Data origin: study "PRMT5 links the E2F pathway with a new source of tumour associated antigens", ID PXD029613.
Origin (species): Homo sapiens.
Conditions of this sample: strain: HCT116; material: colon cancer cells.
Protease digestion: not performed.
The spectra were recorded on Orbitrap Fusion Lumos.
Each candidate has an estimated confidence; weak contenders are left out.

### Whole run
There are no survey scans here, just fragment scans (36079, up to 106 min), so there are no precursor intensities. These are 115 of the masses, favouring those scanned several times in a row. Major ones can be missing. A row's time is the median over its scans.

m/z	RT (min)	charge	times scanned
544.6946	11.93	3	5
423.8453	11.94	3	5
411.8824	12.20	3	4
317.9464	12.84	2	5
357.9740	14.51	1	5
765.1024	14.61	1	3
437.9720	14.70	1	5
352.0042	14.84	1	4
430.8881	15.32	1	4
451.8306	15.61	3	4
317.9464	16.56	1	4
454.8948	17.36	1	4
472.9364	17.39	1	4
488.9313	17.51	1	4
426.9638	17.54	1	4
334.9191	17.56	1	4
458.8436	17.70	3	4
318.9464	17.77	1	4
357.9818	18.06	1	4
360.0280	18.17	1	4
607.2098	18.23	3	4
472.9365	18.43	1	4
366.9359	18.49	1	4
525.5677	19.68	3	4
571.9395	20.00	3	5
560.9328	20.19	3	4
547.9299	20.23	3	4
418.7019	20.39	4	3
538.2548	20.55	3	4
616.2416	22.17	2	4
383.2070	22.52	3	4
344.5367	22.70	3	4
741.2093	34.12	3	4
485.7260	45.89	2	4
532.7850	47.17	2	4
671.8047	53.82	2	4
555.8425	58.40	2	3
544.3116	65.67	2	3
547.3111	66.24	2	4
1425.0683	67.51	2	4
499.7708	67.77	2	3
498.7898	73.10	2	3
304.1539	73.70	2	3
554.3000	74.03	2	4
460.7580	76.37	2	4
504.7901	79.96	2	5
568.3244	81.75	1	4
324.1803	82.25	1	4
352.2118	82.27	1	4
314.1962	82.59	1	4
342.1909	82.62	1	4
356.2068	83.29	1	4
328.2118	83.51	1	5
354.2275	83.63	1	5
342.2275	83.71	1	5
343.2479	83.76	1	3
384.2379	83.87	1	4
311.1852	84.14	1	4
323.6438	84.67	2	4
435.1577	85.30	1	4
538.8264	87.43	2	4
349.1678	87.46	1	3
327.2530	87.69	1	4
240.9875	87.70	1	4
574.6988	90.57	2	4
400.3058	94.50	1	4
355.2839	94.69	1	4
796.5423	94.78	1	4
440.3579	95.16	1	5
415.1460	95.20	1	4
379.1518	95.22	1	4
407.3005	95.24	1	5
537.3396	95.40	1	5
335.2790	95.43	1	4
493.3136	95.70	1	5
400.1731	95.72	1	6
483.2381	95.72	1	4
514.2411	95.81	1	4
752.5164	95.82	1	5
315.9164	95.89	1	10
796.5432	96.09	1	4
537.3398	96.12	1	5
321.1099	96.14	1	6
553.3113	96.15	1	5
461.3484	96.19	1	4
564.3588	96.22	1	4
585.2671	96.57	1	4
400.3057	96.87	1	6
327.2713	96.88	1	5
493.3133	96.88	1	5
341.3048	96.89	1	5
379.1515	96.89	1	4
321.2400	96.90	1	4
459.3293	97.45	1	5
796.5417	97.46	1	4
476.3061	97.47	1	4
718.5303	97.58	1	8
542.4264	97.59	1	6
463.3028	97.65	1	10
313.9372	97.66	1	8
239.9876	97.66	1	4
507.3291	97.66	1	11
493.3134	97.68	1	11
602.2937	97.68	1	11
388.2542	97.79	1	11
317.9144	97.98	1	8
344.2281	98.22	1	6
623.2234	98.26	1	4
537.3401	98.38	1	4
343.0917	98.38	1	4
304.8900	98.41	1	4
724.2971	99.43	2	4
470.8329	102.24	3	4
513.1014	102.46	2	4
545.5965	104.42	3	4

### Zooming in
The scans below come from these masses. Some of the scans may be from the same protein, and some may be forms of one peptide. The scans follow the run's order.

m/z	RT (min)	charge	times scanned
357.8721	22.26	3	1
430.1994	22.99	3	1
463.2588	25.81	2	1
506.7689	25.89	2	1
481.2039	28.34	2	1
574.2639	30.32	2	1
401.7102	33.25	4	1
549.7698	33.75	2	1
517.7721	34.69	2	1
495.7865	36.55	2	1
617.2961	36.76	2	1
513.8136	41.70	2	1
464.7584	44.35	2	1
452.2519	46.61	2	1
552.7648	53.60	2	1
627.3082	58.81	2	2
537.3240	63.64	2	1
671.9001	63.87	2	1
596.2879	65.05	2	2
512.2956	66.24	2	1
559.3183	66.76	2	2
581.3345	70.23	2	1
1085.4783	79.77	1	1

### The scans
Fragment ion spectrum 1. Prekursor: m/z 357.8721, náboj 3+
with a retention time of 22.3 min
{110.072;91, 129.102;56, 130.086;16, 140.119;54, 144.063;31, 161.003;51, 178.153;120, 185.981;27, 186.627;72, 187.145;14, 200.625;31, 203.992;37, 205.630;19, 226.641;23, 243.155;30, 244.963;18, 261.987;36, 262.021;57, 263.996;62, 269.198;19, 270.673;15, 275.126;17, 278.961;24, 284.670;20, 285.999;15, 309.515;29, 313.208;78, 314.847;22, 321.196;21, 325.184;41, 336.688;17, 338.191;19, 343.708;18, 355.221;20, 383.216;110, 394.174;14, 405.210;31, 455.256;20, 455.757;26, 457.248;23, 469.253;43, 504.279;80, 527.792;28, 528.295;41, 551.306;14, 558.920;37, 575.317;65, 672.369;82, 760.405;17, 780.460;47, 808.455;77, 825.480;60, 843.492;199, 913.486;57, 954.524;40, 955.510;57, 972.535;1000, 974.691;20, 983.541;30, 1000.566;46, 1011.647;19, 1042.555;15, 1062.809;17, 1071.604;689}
Peak assignments:
ion	m/z
y(4)	504.279
y(5) +A	575.317
y(6) +P	672.369
y(6)^2+	336.688
b(2) +RR	313.208
b(3)^2+ +S	200.625
b(5)^2+ +PA	284.670
b(7) +TR	825.480
b(8) +E	954.524
b(3)-17	383.216
b(5)-17	551.306
b(7)-17	808.455
b(8)-17^2+	469.253
prec	1071.604
Ranking:
* RRSPATREV - 99%
Protein: Solute carrier family 41 member 1 (SLC41A1, Q8IVJ1)

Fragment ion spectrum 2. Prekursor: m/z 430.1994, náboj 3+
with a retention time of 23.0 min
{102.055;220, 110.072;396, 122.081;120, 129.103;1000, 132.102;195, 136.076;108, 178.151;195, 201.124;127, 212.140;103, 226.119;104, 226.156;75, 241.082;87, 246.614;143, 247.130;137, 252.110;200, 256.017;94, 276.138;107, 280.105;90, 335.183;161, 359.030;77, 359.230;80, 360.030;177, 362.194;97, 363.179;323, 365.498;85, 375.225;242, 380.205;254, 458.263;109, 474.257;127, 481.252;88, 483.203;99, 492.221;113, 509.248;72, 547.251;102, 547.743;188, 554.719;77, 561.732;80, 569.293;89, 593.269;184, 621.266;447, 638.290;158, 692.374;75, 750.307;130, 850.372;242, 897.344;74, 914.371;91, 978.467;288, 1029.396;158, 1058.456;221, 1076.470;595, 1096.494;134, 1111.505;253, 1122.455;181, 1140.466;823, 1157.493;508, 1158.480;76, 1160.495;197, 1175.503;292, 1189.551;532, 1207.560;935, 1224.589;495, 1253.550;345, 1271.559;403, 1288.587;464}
Peak assignments:
ion	m/z
y(1) +L	132.102
y(2) +D	247.130
y(3) +K	375.225
y(9)	1160.495
b(3) +KNH	380.205
b(4) +E	509.248
b(5) +E	638.290
b(7) +EM[+15.9949]	914.371
b(9) +KD	1157.493
y(4)-64	458.263
y(9)-64	1096.494
b(2)-17	226.119
b(3)-18	362.194
b(3)-17	363.179
b(4)-17	492.221
b(4)-17^2+	246.614
b(5)-17	621.266
b(6)-17	750.307
b(7)-64	850.372
b(7)-17	897.344
b(8)-64	978.467
b(9)-17	1140.466
a(4)	481.252
prec	1288.587
immonium E	102.055
immonium H	110.072
Ranking:
* KNHEEEM[+15.9949]KDL - 99%
Protein: Keratin, type I cytoskeletal 10 (KRT10, P13645) (or a close relative), a common contaminant

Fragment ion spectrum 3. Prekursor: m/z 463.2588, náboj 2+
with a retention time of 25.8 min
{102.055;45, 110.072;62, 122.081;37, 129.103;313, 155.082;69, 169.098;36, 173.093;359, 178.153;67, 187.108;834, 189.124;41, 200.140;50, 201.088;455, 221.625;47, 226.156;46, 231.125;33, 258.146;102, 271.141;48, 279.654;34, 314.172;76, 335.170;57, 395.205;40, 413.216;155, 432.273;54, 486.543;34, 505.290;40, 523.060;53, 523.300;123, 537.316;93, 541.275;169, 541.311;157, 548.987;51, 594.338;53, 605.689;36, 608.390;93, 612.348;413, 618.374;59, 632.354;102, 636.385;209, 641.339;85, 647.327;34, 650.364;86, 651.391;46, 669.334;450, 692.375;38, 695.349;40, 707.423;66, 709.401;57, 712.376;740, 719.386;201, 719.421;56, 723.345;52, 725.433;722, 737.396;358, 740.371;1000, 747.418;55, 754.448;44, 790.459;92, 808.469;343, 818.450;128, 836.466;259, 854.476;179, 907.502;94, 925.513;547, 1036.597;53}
Peak assignments:
ion	m/z
y(2) +VA	189.124
y(4) +HS	413.216
y(5) +K	541.311
y(6) +A	612.348
y(7) +I	725.433
y(8) +E	854.476
b(2) +AE	201.088
b(3) +I	314.172
b(6) +AKH	650.364
b(7) +S	737.396
b(8) +V	836.466
y(3)-18	258.146
y(4)-18	395.205
y(5)-18	523.300
y(6)-18	594.338
y(7)-18	707.423
b(6)-18	632.354
b(7)-18	719.386
b(8)-18	818.450
a(2)	173.093
a(7)	709.401
a(8)	808.469
prec	925.513
immonium E	102.055
immonium H	110.072
Ranking:
* AEIAKHSVA - 99%
Protein: Tetratricopeptide repeat protein 21B (TTC21B, Q7Z4L5)

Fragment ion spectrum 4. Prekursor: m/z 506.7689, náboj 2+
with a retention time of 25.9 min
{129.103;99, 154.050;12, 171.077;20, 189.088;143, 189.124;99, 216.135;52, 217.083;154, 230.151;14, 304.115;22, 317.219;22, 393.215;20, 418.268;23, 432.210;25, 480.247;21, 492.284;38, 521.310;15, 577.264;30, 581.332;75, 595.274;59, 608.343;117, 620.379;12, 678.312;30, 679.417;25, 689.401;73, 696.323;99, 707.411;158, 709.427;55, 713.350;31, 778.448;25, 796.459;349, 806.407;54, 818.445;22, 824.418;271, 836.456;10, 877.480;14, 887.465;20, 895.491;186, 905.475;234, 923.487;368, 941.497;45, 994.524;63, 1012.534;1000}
Peak assignments:
ion	m/z
y(2) +VA	189.124
y(3) +K	317.219
y(4) +T	418.268
y(5) +Y	581.332
y(6) +K	709.427
y(7) +S	796.459
b(2) +SE	217.083
b(3) +S	304.115
b(4) +K	432.210
b(5) +Y	595.274
b(6) +T	696.323
b(7) +K	824.418
b(8) +V	923.487
y(7)-18	778.448
b(5)-18	577.264
b(6)-18	678.312
b(7)-18	806.407
b(8)-18	905.475
a(2)	189.088
a(8)	895.491
prec	1012.534
internal-SK	216.135
internal-TK	230.151
internal-KYT	393.215
internal-SKYT	480.247
internal-YTKV	492.284
internal-KYTK	521.310
Ranking:
* SESKYTKVA - 99%
Protein: Transmembrane protein 131 (TMEM131, Q92545)

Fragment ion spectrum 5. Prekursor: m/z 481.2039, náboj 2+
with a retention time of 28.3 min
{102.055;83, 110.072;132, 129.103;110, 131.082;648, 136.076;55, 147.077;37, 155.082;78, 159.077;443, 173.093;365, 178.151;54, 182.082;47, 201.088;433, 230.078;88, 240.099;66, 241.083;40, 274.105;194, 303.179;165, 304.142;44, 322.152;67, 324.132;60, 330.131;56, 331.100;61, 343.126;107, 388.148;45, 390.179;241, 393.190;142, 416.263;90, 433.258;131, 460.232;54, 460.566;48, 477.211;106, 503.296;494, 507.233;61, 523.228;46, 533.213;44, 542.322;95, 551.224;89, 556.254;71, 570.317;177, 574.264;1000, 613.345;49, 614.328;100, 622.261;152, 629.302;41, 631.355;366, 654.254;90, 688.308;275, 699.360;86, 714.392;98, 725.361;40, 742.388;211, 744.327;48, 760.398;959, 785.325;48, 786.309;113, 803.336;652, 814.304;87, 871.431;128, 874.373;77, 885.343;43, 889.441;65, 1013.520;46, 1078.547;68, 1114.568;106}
Peak assignments:
ion	m/z
y(1) +Y	182.082
y(3) +HA	390.179
y(4) +S	477.211
y(5) +P	574.264
y(6) +N	688.308
y(7) +D	803.336
y(8) +A	874.373
b(2) +SA	159.077
b(3) +D	274.105
b(4) +N	388.148
y(5)-18	556.254
y(7)-18	785.325
y(7)-17	786.309
a(2)	131.082
internal-DN	230.078
internal-PSH-18	304.142
internal-PSH	322.152
internal-PSHA	393.190
immonium H	110.072
immonium Y	136.076
Ranking:
* SADNPSHAY - 99%
Protein: Proton-associated sugar transporter A (SLC45A1, Q9Y2W3)

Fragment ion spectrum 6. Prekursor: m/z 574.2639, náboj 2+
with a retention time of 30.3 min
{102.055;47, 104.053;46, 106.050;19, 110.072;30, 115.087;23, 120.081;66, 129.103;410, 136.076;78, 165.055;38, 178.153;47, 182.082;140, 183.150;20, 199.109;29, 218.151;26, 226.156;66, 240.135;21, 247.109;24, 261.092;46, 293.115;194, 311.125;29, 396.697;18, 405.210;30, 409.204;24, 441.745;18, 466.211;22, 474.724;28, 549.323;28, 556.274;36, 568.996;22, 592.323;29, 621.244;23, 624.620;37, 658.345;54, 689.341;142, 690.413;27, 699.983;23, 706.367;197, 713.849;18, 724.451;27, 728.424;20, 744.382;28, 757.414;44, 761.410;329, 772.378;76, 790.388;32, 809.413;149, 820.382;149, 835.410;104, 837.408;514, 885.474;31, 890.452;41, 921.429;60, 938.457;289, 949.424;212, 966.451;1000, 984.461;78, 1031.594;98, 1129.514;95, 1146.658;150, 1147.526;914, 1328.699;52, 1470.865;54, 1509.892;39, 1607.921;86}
Peak assignments:
ion	m/z
y(1) +Y	182.082
y(2) +E	311.125
b(5)	592.323
b(6) +N	706.367
b(7) +M	837.408
b(8) +E	966.451
y(2)-18	293.115
b(6)-17	689.341
b(7)-17	820.382
b(8)-17	949.424
b(8)-18^2+	474.724
a(7)	809.413
a(8)	938.457
prec	1147.526
internal-ME	261.092
immonium E	102.055
immonium M	104.053
immonium Y	136.076
Ranking:
* KRYSGNMEY - 99%
Protein: Serine/threonine-protein kinase LATS1 (LATS1, O95835)

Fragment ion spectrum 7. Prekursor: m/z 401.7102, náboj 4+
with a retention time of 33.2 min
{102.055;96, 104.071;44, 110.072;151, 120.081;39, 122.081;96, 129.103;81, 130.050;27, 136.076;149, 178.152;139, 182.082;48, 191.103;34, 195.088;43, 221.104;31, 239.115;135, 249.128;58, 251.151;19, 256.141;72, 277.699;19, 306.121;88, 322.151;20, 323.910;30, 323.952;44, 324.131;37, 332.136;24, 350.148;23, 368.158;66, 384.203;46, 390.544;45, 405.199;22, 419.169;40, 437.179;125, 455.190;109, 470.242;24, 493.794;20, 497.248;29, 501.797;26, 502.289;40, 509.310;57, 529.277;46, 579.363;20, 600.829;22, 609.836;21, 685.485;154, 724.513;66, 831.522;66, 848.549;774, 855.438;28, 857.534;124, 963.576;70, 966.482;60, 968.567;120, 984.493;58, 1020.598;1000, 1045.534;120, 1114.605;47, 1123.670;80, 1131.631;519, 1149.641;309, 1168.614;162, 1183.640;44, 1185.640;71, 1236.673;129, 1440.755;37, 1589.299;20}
Peak assignments:
ion	m/z
y(1) +Y	182.082
y(4) +RKL	579.363
y(6) +LR	848.549
y(7) +D	963.576
y(8) +G	1020.598
y(9) +E	1149.641
y(10) +S	1236.673
b(2) +HT	239.115
b(3) +E	368.158
b(4) +S	455.190
y(6)-17	831.522
y(8)-18^2+	501.797
y(8)-17^2+	502.289
y(9)-18	1131.631
y(10)-18^2+	609.836
b(2)-18	221.104
b(3)-18	350.148
b(4)-18	437.179
immonium E	102.055
immonium H	110.072
immonium Y	136.076
Ranking:
* HTESEGDLRRKLY - 99%
Protein: BLOC-3 complex member HPS1 (HPS1, Q92902)

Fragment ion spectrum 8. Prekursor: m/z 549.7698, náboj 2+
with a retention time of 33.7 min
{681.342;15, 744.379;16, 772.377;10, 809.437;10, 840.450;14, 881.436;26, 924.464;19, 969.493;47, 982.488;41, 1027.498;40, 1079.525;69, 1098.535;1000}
Peak assignments:
ion	m/z
y(7)	840.450
y(8) +E	969.493
b(6)-17	772.377
prec	1098.535
Ranking:
* EERARFYGA - 90%
Protein: RAC-beta serine/threonine-protein kinase (AKT2, P31751)

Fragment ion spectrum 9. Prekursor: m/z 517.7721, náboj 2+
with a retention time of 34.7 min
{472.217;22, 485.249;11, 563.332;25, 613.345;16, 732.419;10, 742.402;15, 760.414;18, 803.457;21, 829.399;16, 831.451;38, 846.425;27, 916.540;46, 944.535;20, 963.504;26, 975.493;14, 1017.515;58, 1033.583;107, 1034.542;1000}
Peak assignments:
ion	m/z
y(5)	563.332
b(4)	472.217
b(7) +FAR	846.425
b(7)-17	829.399
prec	1034.542
Ranking:
* READFARVA - 90%
Protein: Protein THEM6 (THEM6, Q8WUY1)
Likely co-fragmented peptide: REAQKFALA, charge 2, m/z 517.29; its peaks: b(4) 485.249, b(5) 613.345, b(6) 760.414, b(7) 831.451, b(8) 944.535

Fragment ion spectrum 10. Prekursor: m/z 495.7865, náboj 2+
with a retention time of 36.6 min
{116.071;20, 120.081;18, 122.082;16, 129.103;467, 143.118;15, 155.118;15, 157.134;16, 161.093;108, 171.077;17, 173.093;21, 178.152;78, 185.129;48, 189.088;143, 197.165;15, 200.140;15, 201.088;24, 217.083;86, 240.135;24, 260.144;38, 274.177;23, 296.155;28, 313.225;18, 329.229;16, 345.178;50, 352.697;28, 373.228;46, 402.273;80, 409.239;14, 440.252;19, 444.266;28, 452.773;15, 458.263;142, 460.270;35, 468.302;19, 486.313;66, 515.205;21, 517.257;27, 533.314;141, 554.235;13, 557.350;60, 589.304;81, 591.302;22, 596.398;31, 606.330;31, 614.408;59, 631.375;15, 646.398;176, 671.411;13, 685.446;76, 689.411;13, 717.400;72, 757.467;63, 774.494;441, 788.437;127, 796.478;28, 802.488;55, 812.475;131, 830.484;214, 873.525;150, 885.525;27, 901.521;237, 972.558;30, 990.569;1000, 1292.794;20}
Peak assignments:
ion	m/z
y(2) +AA	161.093
y(3) +L	274.177
y(4) +K	402.273
y(5) +M	533.314
y(6) +I	646.398
y(7) +K	774.494
b(2) +SE	217.083
b(3) +K	345.178
b(4) +I	458.263
b(5) +M	589.304
b(6) +K	717.400
b(7) +L	830.484
b(8) +A	901.521
y(7)-17	757.467
y(8)-18	885.525
b(4)-18	440.252
b(7)-18	812.475
a(2)	189.088
a(7)	802.488
a(8)	873.525
prec	990.569
internal-LA-28	157.134
internal-LA	185.129
internal-MK	260.144
internal-KLA	313.225
internal-KIM	373.228
internal-MKLA	444.266
internal-IMKL	486.313
Ranking:
* SEKIMKLAA - 99%
Protein: 60S ribosome subunit biogenesis protein NIP7 homolog (NIP7, Q9Y221)

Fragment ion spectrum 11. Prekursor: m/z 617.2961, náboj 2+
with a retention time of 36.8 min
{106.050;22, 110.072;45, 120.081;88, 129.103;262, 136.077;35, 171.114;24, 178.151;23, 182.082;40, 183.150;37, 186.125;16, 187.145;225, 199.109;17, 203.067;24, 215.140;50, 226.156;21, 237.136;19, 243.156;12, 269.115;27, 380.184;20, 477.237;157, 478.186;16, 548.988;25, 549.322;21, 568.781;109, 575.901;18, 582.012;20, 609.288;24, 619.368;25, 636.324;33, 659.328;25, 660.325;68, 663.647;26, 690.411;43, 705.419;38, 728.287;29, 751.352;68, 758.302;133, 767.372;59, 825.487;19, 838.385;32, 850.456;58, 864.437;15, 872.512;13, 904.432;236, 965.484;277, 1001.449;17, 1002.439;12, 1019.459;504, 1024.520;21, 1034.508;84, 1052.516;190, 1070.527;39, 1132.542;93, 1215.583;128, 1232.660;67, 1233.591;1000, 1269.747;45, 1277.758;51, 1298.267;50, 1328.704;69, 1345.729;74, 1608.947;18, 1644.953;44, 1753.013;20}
Peak assignments:
ion	m/z
y(1) +Y	182.082
y(2) +S	269.115
y(6)	767.372
y(7) +H	904.432
y(8) +D	1019.459
y(9) +L	1132.542
b(2) +TL	215.140
b(7)	850.456
b(8) +D	965.484
b(9) +S	1052.516
y(8)-18	1001.449
y(8)-17	1002.439
b(9)-18	1034.508
a(2)	187.145
a(9)	1024.520
prec	1233.591
immonium H	110.072
immonium Y	136.077
Ranking:
* TLDHRLNDSY - 99%
Protein: Calcium-dependent secretion activator 2 (CADPS2, Q86UW7) (or a close relative)

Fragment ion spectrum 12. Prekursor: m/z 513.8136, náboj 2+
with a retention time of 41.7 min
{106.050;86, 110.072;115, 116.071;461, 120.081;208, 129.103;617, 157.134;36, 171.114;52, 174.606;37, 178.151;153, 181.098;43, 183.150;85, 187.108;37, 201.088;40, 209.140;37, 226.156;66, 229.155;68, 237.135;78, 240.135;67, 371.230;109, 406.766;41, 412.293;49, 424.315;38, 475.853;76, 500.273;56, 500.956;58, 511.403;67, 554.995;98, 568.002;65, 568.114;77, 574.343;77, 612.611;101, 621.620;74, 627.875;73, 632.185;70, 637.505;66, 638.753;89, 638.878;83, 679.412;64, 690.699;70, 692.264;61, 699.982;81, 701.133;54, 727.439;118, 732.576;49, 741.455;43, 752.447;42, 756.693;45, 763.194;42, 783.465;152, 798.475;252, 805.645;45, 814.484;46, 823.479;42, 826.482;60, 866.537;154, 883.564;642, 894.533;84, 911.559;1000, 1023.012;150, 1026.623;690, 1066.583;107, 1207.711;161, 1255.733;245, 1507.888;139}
Peak assignments:
ion	m/z
y(1) +P	116.071
y(2) +L	229.155
b(3) +KEI	371.230
b(4) +E	500.273
b(6) +KV	727.439
b(7) +A	798.475
b(8) +L	911.559
b(2)-18	240.135
b(8)-17	894.533
a(8)	883.564
prec	1026.623
internal-KVAL	412.293
Ranking:
* KEIEKVALP - 95%
Protein: Coiled-coil domain-containing protein 138 (CCDC138, Q96M89)

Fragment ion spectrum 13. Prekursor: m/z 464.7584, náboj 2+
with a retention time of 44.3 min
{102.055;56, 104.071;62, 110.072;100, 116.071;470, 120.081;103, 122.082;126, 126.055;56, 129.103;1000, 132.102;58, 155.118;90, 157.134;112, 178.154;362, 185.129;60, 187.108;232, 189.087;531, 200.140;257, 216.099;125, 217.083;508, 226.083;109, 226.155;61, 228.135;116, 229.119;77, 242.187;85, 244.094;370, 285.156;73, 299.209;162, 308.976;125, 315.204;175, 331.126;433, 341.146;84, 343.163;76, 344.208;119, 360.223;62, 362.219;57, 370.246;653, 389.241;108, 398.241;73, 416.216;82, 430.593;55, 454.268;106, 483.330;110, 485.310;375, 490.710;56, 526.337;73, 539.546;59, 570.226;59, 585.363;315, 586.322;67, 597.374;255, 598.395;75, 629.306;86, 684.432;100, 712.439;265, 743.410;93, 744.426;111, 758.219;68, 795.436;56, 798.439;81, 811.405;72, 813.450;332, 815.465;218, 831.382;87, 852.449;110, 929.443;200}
Peak assignments:
ion	m/z
y(1) +P	116.071
y(2) +A	187.108
y(3) +K	315.204
y(5) +GL	485.310
y(6) +I	598.395
y(7) +N	712.439
b(2) +SE	217.083
b(3) +N	331.126
b(8)	813.450
b(8)-18	795.436
a(2)	189.087
internal-NIG	285.156
internal-GLK	299.209
internal-GLKA	370.246
internal-NIGL	398.241
immonium E	102.055
Ranking:
* SENIGLKAP - 99%
Protein: Tesmin (TESMIN, Q9Y4I5)
Likely co-fragmented peptide: NEVPVKEL, charge 2, m/z 464.26; its peaks: y(1) 132.102, b(2) 244.094, b(3) 343.163, y(3) 389.241, y(5) 585.363, y(6) 684.432

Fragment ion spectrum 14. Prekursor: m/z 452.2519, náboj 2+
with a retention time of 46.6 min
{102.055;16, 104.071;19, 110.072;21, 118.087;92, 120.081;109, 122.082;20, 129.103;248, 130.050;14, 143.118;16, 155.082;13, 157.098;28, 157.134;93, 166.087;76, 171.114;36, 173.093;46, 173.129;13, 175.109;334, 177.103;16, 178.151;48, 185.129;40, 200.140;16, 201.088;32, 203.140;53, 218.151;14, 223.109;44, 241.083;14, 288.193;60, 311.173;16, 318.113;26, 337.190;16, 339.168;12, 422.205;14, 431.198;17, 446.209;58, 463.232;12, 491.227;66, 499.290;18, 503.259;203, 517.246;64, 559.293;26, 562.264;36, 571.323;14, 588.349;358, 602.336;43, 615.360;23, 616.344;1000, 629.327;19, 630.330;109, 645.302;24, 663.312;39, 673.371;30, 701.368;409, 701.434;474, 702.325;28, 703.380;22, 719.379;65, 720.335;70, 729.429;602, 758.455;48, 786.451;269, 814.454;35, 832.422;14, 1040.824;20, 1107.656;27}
Peak assignments:
ion	m/z
y(2) +LA	203.140
y(7)	719.379
b(2) +AL	185.129
b(5) +AKD	499.290
b(6) +M	630.330
b(7) +A	701.368
b(8) +L	814.454
a(2)	157.134
a(6)	602.336
a(7)	673.371
Ranking:
* ALAKDMALA - 90%
Protein: Microtubule-associated protein 4 (MAP4, P27816)

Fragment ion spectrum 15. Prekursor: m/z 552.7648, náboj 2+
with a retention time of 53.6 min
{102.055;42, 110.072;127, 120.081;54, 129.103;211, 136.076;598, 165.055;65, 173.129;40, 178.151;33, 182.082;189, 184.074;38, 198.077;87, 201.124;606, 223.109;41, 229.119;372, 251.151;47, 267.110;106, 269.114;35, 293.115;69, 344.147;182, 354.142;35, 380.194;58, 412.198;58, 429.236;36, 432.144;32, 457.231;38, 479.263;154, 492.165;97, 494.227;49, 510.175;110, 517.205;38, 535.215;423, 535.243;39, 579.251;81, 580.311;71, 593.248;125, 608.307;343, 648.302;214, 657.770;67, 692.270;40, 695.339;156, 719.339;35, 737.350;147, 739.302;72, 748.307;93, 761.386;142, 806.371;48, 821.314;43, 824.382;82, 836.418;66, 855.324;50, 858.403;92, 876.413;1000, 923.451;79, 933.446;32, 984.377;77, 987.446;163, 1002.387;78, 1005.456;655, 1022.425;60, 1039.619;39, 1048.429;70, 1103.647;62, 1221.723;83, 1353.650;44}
Peak assignments:
ion	m/z
y(1) +Y	182.082
y(2) +S	269.114
y(4) +HE	535.215
y(5) +I	648.302
y(6) +I	761.386
y(7) +D	876.413
y(8) +E	1005.456
b(2) +VE	229.119
b(3) +D	344.147
b(4) +I	457.231
b(7) +IHE	836.418
b(8) +S	923.451
y(4)-18	517.205
y(7)-18	858.403
y(8)-18	987.446
y(8)-18^2+	494.227
a(2)	201.124
a(4)	429.236
internal-IH	251.151
internal-HE	267.110
internal-HES	354.142
internal-IHE	380.194
internal-DIIH	479.263
immonium E	102.055
immonium H	110.072
immonium Y	136.076
Ranking:
* VEDIIHESY - 99%
Protein: ATP-dependent RNA helicase DDX50 (DDX50, Q9BQ39)

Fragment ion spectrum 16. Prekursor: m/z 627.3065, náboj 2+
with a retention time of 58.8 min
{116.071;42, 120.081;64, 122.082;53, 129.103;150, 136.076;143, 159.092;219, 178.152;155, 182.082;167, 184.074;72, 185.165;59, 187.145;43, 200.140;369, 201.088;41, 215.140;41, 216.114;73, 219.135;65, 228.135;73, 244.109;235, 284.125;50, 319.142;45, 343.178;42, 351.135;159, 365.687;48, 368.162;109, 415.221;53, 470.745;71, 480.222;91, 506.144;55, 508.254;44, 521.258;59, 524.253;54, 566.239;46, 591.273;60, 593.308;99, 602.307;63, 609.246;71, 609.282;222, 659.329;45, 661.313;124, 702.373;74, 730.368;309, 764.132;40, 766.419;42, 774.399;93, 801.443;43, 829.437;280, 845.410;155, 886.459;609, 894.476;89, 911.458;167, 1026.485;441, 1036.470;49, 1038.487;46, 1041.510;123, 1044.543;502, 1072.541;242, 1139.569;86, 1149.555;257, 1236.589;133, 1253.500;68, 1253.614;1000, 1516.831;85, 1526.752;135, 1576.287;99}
Peak assignments:
ion	m/z
y(1) +Y	182.082
y(2) +W	368.162
y(4) +VG	524.253
y(5) +H	661.313
y(6) +L	774.399
y(7) +H	911.458
y(8) +D	1026.485
y(9) +I	1139.569
b(2) +NI	228.135
b(4) +DH	480.222
b(5) +L	593.308
b(6) +H	730.368
b(6)^2+	365.687
b(7) +V	829.437
b(7)^2+	415.221
b(8) +G	886.459
b(9) +W	1072.541
a(2)	200.140
a(6)	702.373
a(7)	801.443
a(9)	1044.543
prec	1253.614
internal-GW-28	216.114
internal-GW	244.109
internal-VGW	343.178
immonium Y	136.076
immonium W	159.092
Ranking:
* NIDHLHVGWY - 99%
Protein: Eukaryotic translation initiation factor 3 subunit H (EIF3H, O15372)

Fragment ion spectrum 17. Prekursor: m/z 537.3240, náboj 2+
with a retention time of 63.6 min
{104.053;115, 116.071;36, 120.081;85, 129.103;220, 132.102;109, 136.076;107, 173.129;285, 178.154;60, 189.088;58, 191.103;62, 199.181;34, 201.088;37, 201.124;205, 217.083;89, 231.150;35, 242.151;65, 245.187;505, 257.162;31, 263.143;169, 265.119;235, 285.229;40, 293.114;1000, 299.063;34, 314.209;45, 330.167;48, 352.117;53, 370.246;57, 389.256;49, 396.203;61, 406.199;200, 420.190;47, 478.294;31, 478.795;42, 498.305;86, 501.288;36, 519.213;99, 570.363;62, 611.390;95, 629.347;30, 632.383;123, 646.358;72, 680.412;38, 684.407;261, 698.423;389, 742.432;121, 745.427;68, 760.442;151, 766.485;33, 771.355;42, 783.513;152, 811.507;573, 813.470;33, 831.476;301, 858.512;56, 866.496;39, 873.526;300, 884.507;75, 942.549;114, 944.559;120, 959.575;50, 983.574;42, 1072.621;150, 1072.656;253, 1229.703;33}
Peak assignments:
ion	m/z
y(1) +L	132.102
y(2) +M	263.143
y(5) +KQI	632.383
y(6) +Q	760.442
y(7) +L	873.526
b(2) +SL	201.124
b(3) +L	314.209
b(5) +QK	570.363
b(6) +Q	698.423
b(7) +I	811.507
b(8) +M	942.549
b(6)-18	680.412
a(2)	173.129
a(7)	783.513
internal-LQK	370.246
internal-LQKQ	498.305
internal-KQIM	501.288
immonium M	104.053
Ranking:
* SLLQKQIML - 99%
Protein: Intermembrane lipid transfer protein VPS13B (VPS13B, Q7Z7G8)

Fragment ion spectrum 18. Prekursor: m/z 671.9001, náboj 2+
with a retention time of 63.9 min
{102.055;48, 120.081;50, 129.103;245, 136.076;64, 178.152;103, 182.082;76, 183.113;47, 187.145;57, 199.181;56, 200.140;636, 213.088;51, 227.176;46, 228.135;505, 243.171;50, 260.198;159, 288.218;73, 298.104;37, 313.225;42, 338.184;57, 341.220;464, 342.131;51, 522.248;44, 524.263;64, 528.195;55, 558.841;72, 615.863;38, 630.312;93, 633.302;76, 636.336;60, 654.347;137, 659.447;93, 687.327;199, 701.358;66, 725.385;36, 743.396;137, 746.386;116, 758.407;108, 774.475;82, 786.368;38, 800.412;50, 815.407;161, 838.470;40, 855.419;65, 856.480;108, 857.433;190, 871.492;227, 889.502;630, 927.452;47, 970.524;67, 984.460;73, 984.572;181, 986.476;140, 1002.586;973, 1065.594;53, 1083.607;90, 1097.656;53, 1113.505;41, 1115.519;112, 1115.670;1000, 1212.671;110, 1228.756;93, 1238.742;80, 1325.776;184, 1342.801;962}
Peak assignments:
ion	m/z
y(2) +KL	260.198
y(6)	659.447
y(7) +D	774.475
y(8) +D	889.502
y(9) +I	1002.586
y(10) +L	1115.670
y(11) +L	1228.756
b(2) +NL	228.135
b(3) +L	341.220
b(9)	970.524
b(10) +I	1083.607
y(2)-17	243.171
y(8)-18	871.492
y(9)-18	984.572
y(10)-18	1097.656
b(10)-18	1065.594
a(2)	200.140
a(3)	313.225
prec	1342.801
internal-LL-28	199.181
internal-LL	227.176
Ranking:
* NLLIDDKGTIKL - 99%
Protein: Cyclin-dependent kinase 1 (CDK1, P06493)

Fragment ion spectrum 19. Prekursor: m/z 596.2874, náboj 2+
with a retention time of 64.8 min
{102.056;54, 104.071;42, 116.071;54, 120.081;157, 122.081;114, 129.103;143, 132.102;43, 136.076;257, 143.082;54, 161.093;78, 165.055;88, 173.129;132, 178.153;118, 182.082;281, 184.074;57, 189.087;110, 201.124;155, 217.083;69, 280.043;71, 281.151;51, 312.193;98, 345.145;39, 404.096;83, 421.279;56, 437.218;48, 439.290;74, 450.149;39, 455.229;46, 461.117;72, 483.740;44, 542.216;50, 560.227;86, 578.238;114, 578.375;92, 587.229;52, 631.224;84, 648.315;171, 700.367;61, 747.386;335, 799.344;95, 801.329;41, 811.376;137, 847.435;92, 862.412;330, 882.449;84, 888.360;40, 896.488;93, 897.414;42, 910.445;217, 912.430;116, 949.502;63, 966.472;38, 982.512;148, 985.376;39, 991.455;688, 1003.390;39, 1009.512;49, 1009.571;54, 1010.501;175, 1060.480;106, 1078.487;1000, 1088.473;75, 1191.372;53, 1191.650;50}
Peak assignments:
ion	m/z
y(1) +Y	182.082
y(2) +Y	345.145
y(4) +RF	648.315
y(5) +V	747.386
y(6) +D	862.412
y(7) +E	991.455
y(8) +S	1078.487
b(2) +LS	201.124
b(6)	700.367
b(7) +F	847.435
b(8) +Y	1010.501
y(8)-18	1060.480
a(2)	173.129
internal-SE-28	189.087
internal-SE	217.083
immonium E	102.056
immonium F	120.081
immonium Y	136.076
Ranking:
* LSEDVRFYY - 99%
Protein: Transmembrane protein 131 (TMEM131, Q92545)

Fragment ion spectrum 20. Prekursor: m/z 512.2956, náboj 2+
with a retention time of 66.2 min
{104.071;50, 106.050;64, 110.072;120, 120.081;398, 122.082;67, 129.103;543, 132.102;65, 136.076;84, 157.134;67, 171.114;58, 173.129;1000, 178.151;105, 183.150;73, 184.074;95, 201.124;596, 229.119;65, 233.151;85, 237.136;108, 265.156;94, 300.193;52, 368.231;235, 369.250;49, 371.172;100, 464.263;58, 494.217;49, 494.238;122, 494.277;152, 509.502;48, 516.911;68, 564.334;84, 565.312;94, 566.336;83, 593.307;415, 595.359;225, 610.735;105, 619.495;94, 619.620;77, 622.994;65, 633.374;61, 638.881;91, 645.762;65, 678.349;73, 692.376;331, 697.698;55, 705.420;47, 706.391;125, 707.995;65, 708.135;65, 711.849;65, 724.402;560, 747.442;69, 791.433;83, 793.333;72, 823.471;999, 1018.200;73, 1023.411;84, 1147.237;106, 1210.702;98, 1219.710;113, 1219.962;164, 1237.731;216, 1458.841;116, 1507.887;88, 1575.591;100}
Peak assignments:
ion	m/z
y(1) +L	132.102
y(3) +HV	368.231
y(5) +NI	595.359
y(6) +E	724.402
y(7) +V	823.471
b(2) +SL	201.124
b(3) +V	300.193
y(6)-18	706.391
a(2)	173.129
internal-VE	229.119
internal-HV	237.136
internal-NIHV	464.263
internal-ENIH	494.238
immonium H	110.072
Ranking:
* SLVENIHVL - 99%
Protein: Breast cancer type 2 susceptibility protein (BRCA2, P51587)

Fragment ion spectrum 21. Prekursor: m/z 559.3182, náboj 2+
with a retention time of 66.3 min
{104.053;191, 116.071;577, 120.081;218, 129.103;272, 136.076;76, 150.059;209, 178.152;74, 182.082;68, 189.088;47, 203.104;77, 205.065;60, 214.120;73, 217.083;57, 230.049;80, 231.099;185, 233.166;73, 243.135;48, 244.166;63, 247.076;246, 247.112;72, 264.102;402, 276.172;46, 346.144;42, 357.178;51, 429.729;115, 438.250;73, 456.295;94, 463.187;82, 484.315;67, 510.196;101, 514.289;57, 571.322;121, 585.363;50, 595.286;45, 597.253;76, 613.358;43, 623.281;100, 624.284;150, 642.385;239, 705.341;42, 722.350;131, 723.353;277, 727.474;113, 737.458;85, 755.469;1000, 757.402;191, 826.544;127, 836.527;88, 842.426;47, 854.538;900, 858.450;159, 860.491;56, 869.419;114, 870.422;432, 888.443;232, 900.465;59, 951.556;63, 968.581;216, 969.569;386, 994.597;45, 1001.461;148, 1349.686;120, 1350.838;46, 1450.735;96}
Peak assignments:
ion	m/z
y(1) +M	150.059
y(2) +N	264.102
b(4)	484.315
b(5) +T	585.363
b(6) +G	642.385
b(7) +L	755.469
b(8) +V	854.538
b(9) +N	968.581
y(2)-17	247.076
y(3)-17	346.144
y(8)-18	858.450
b(7)-18	737.458
b(8)-18	836.527
b(9)-17	951.556
a(7)	727.474
a(8)	826.544
immonium M	104.053
Ranking:
* KLLETGLVNM - 99%
Protein: Protein MON2 homolog (MON2, Q7Z3U7)
Likely co-fragmented peptide: EEHNIVFMP, charge 2, m/z 558.26; its peaks: y(1) 116.071, y(2) 247.112, b(4) 510.196, b(5) 623.281, b(6) 722.350, b(7) 869.419

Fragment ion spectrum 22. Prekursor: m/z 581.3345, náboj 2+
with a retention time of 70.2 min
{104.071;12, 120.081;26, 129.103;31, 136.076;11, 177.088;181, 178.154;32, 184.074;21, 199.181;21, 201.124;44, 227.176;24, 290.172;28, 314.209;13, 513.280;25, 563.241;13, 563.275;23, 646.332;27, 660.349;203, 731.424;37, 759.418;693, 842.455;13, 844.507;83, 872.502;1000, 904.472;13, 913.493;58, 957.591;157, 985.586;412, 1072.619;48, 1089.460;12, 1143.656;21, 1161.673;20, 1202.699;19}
Peak assignments:
ion	m/z
y(2) +SA	177.088
y(3) +I	290.172
b(4)	513.280
b(5) +F	660.349
b(6) +V	759.418
b(7) +L	872.502
b(8) +I	985.586
b(9) +S	1072.619
a(6)	731.424
a(7)	844.507
a(8)	957.591
prec	1161.673
internal-LI-28	199.181
internal-IS	201.124
internal-LI	227.176
internal-LIS	314.209
immonium F	120.081
Ranking:
* REQVFVLISA - 99%
Protein: MFS-type transporter SLC18B1 (SLC18B1, Q6NT16)

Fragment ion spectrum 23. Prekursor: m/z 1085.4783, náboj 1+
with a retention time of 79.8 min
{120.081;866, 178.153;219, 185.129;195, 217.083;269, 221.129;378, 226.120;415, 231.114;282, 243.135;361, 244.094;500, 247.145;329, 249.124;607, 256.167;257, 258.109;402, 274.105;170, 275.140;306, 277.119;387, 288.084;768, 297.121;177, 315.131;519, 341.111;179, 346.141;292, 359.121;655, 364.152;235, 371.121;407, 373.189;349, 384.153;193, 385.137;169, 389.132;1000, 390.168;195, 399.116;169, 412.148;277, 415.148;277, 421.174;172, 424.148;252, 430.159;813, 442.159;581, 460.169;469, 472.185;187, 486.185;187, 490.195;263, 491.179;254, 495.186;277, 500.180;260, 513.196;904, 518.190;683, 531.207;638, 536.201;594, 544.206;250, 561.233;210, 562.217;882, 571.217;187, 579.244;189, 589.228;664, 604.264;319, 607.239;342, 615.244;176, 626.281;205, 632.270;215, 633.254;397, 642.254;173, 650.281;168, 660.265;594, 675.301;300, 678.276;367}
Peak assignments:
ion	m/z
b(2) +FT	249.124
b(3) +D	364.152
b(4) +G	421.174
b(5) +D	536.201
b(6) +A	607.239
b(7) +A	678.276
y(2)-18	277.119
b(5)-18	518.190
b(6)-18	589.228
b(7)-18	660.265
a(2)	221.129
a(6)	579.244
a(7)	650.281
internal-GDA	244.094
internal-AAL	256.167
internal-DAA	258.109
internal-TDG	274.105
internal-DGD	288.084
internal-GDAA	315.131
internal-DGDA	359.121
internal-TDGD	389.132
immonium F	120.081
Ranking:
* FTDGDAALEF - 95%
Protein: Cytoplasmic 60S subunit biogenesis factor ZNF622 (ZNF622, Q969S3)

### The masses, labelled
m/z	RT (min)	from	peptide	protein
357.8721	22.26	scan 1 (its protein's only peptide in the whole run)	RRSPATREV	SLC41A1 (rests on one peptide)
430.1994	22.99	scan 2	KNHEEEM[+15.9949]KDL	KRT10 (or a close relative), a contaminant
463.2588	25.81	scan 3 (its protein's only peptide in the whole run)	AEIAKHSVA	TTC21B (rests on one peptide)
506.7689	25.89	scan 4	SESKYTKVA	TMEM131
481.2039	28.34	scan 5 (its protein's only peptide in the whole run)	SADNPSHAY	SLC45A1 (rests on one peptide)
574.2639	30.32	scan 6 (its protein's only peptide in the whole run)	KRYSGNMEY	LATS1 (rests on one peptide)
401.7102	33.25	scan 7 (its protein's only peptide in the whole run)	HTESEGDLRRKLY	HPS1 (rests on one peptide)
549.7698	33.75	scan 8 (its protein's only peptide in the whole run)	EERARFYGA	AKT2 (rests on one peptide)
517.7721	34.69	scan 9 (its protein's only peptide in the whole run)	READFARVA	THEM6 (rests on one peptide)
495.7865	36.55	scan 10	SEKIMKLAA	NIP7
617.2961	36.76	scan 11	TLDHRLNDSY	CADPS2 (or a close relative)
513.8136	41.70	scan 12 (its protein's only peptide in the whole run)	KEIEKVALP	CCDC138 (rests on one peptide)
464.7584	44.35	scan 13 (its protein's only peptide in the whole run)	SENIGLKAP	TESMIN (rests on one peptide)
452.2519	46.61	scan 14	ALAKDMALA	MAP4
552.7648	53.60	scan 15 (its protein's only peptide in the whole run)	VEDIIHESY	DDX50 (rests on one peptide)
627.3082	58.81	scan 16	NIDHLHVGWY	EIF3H
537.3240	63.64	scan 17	SLLQKQIML	VPS13B
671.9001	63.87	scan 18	NLLIDDKGTIKL	CDK1
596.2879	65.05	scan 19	LSEDVRFYY	TMEM131
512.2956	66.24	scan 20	SLVENIHVL	BRCA2
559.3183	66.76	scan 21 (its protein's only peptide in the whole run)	KLLETGLVNM	MON2 (rests on one peptide)
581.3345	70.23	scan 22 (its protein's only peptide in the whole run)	REQVFVLISA	SLC18B1 (rests on one peptide)
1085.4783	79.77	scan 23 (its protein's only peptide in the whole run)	FTDGDAALEF	ZNF622 (rests on one peptide)

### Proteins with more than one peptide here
- Scans 4 and 19: 2 peptides of Transmembrane protein 131 (TMEM131, Q92545). These scans cover residues 381-389 and 711-719 of its 1883 residues.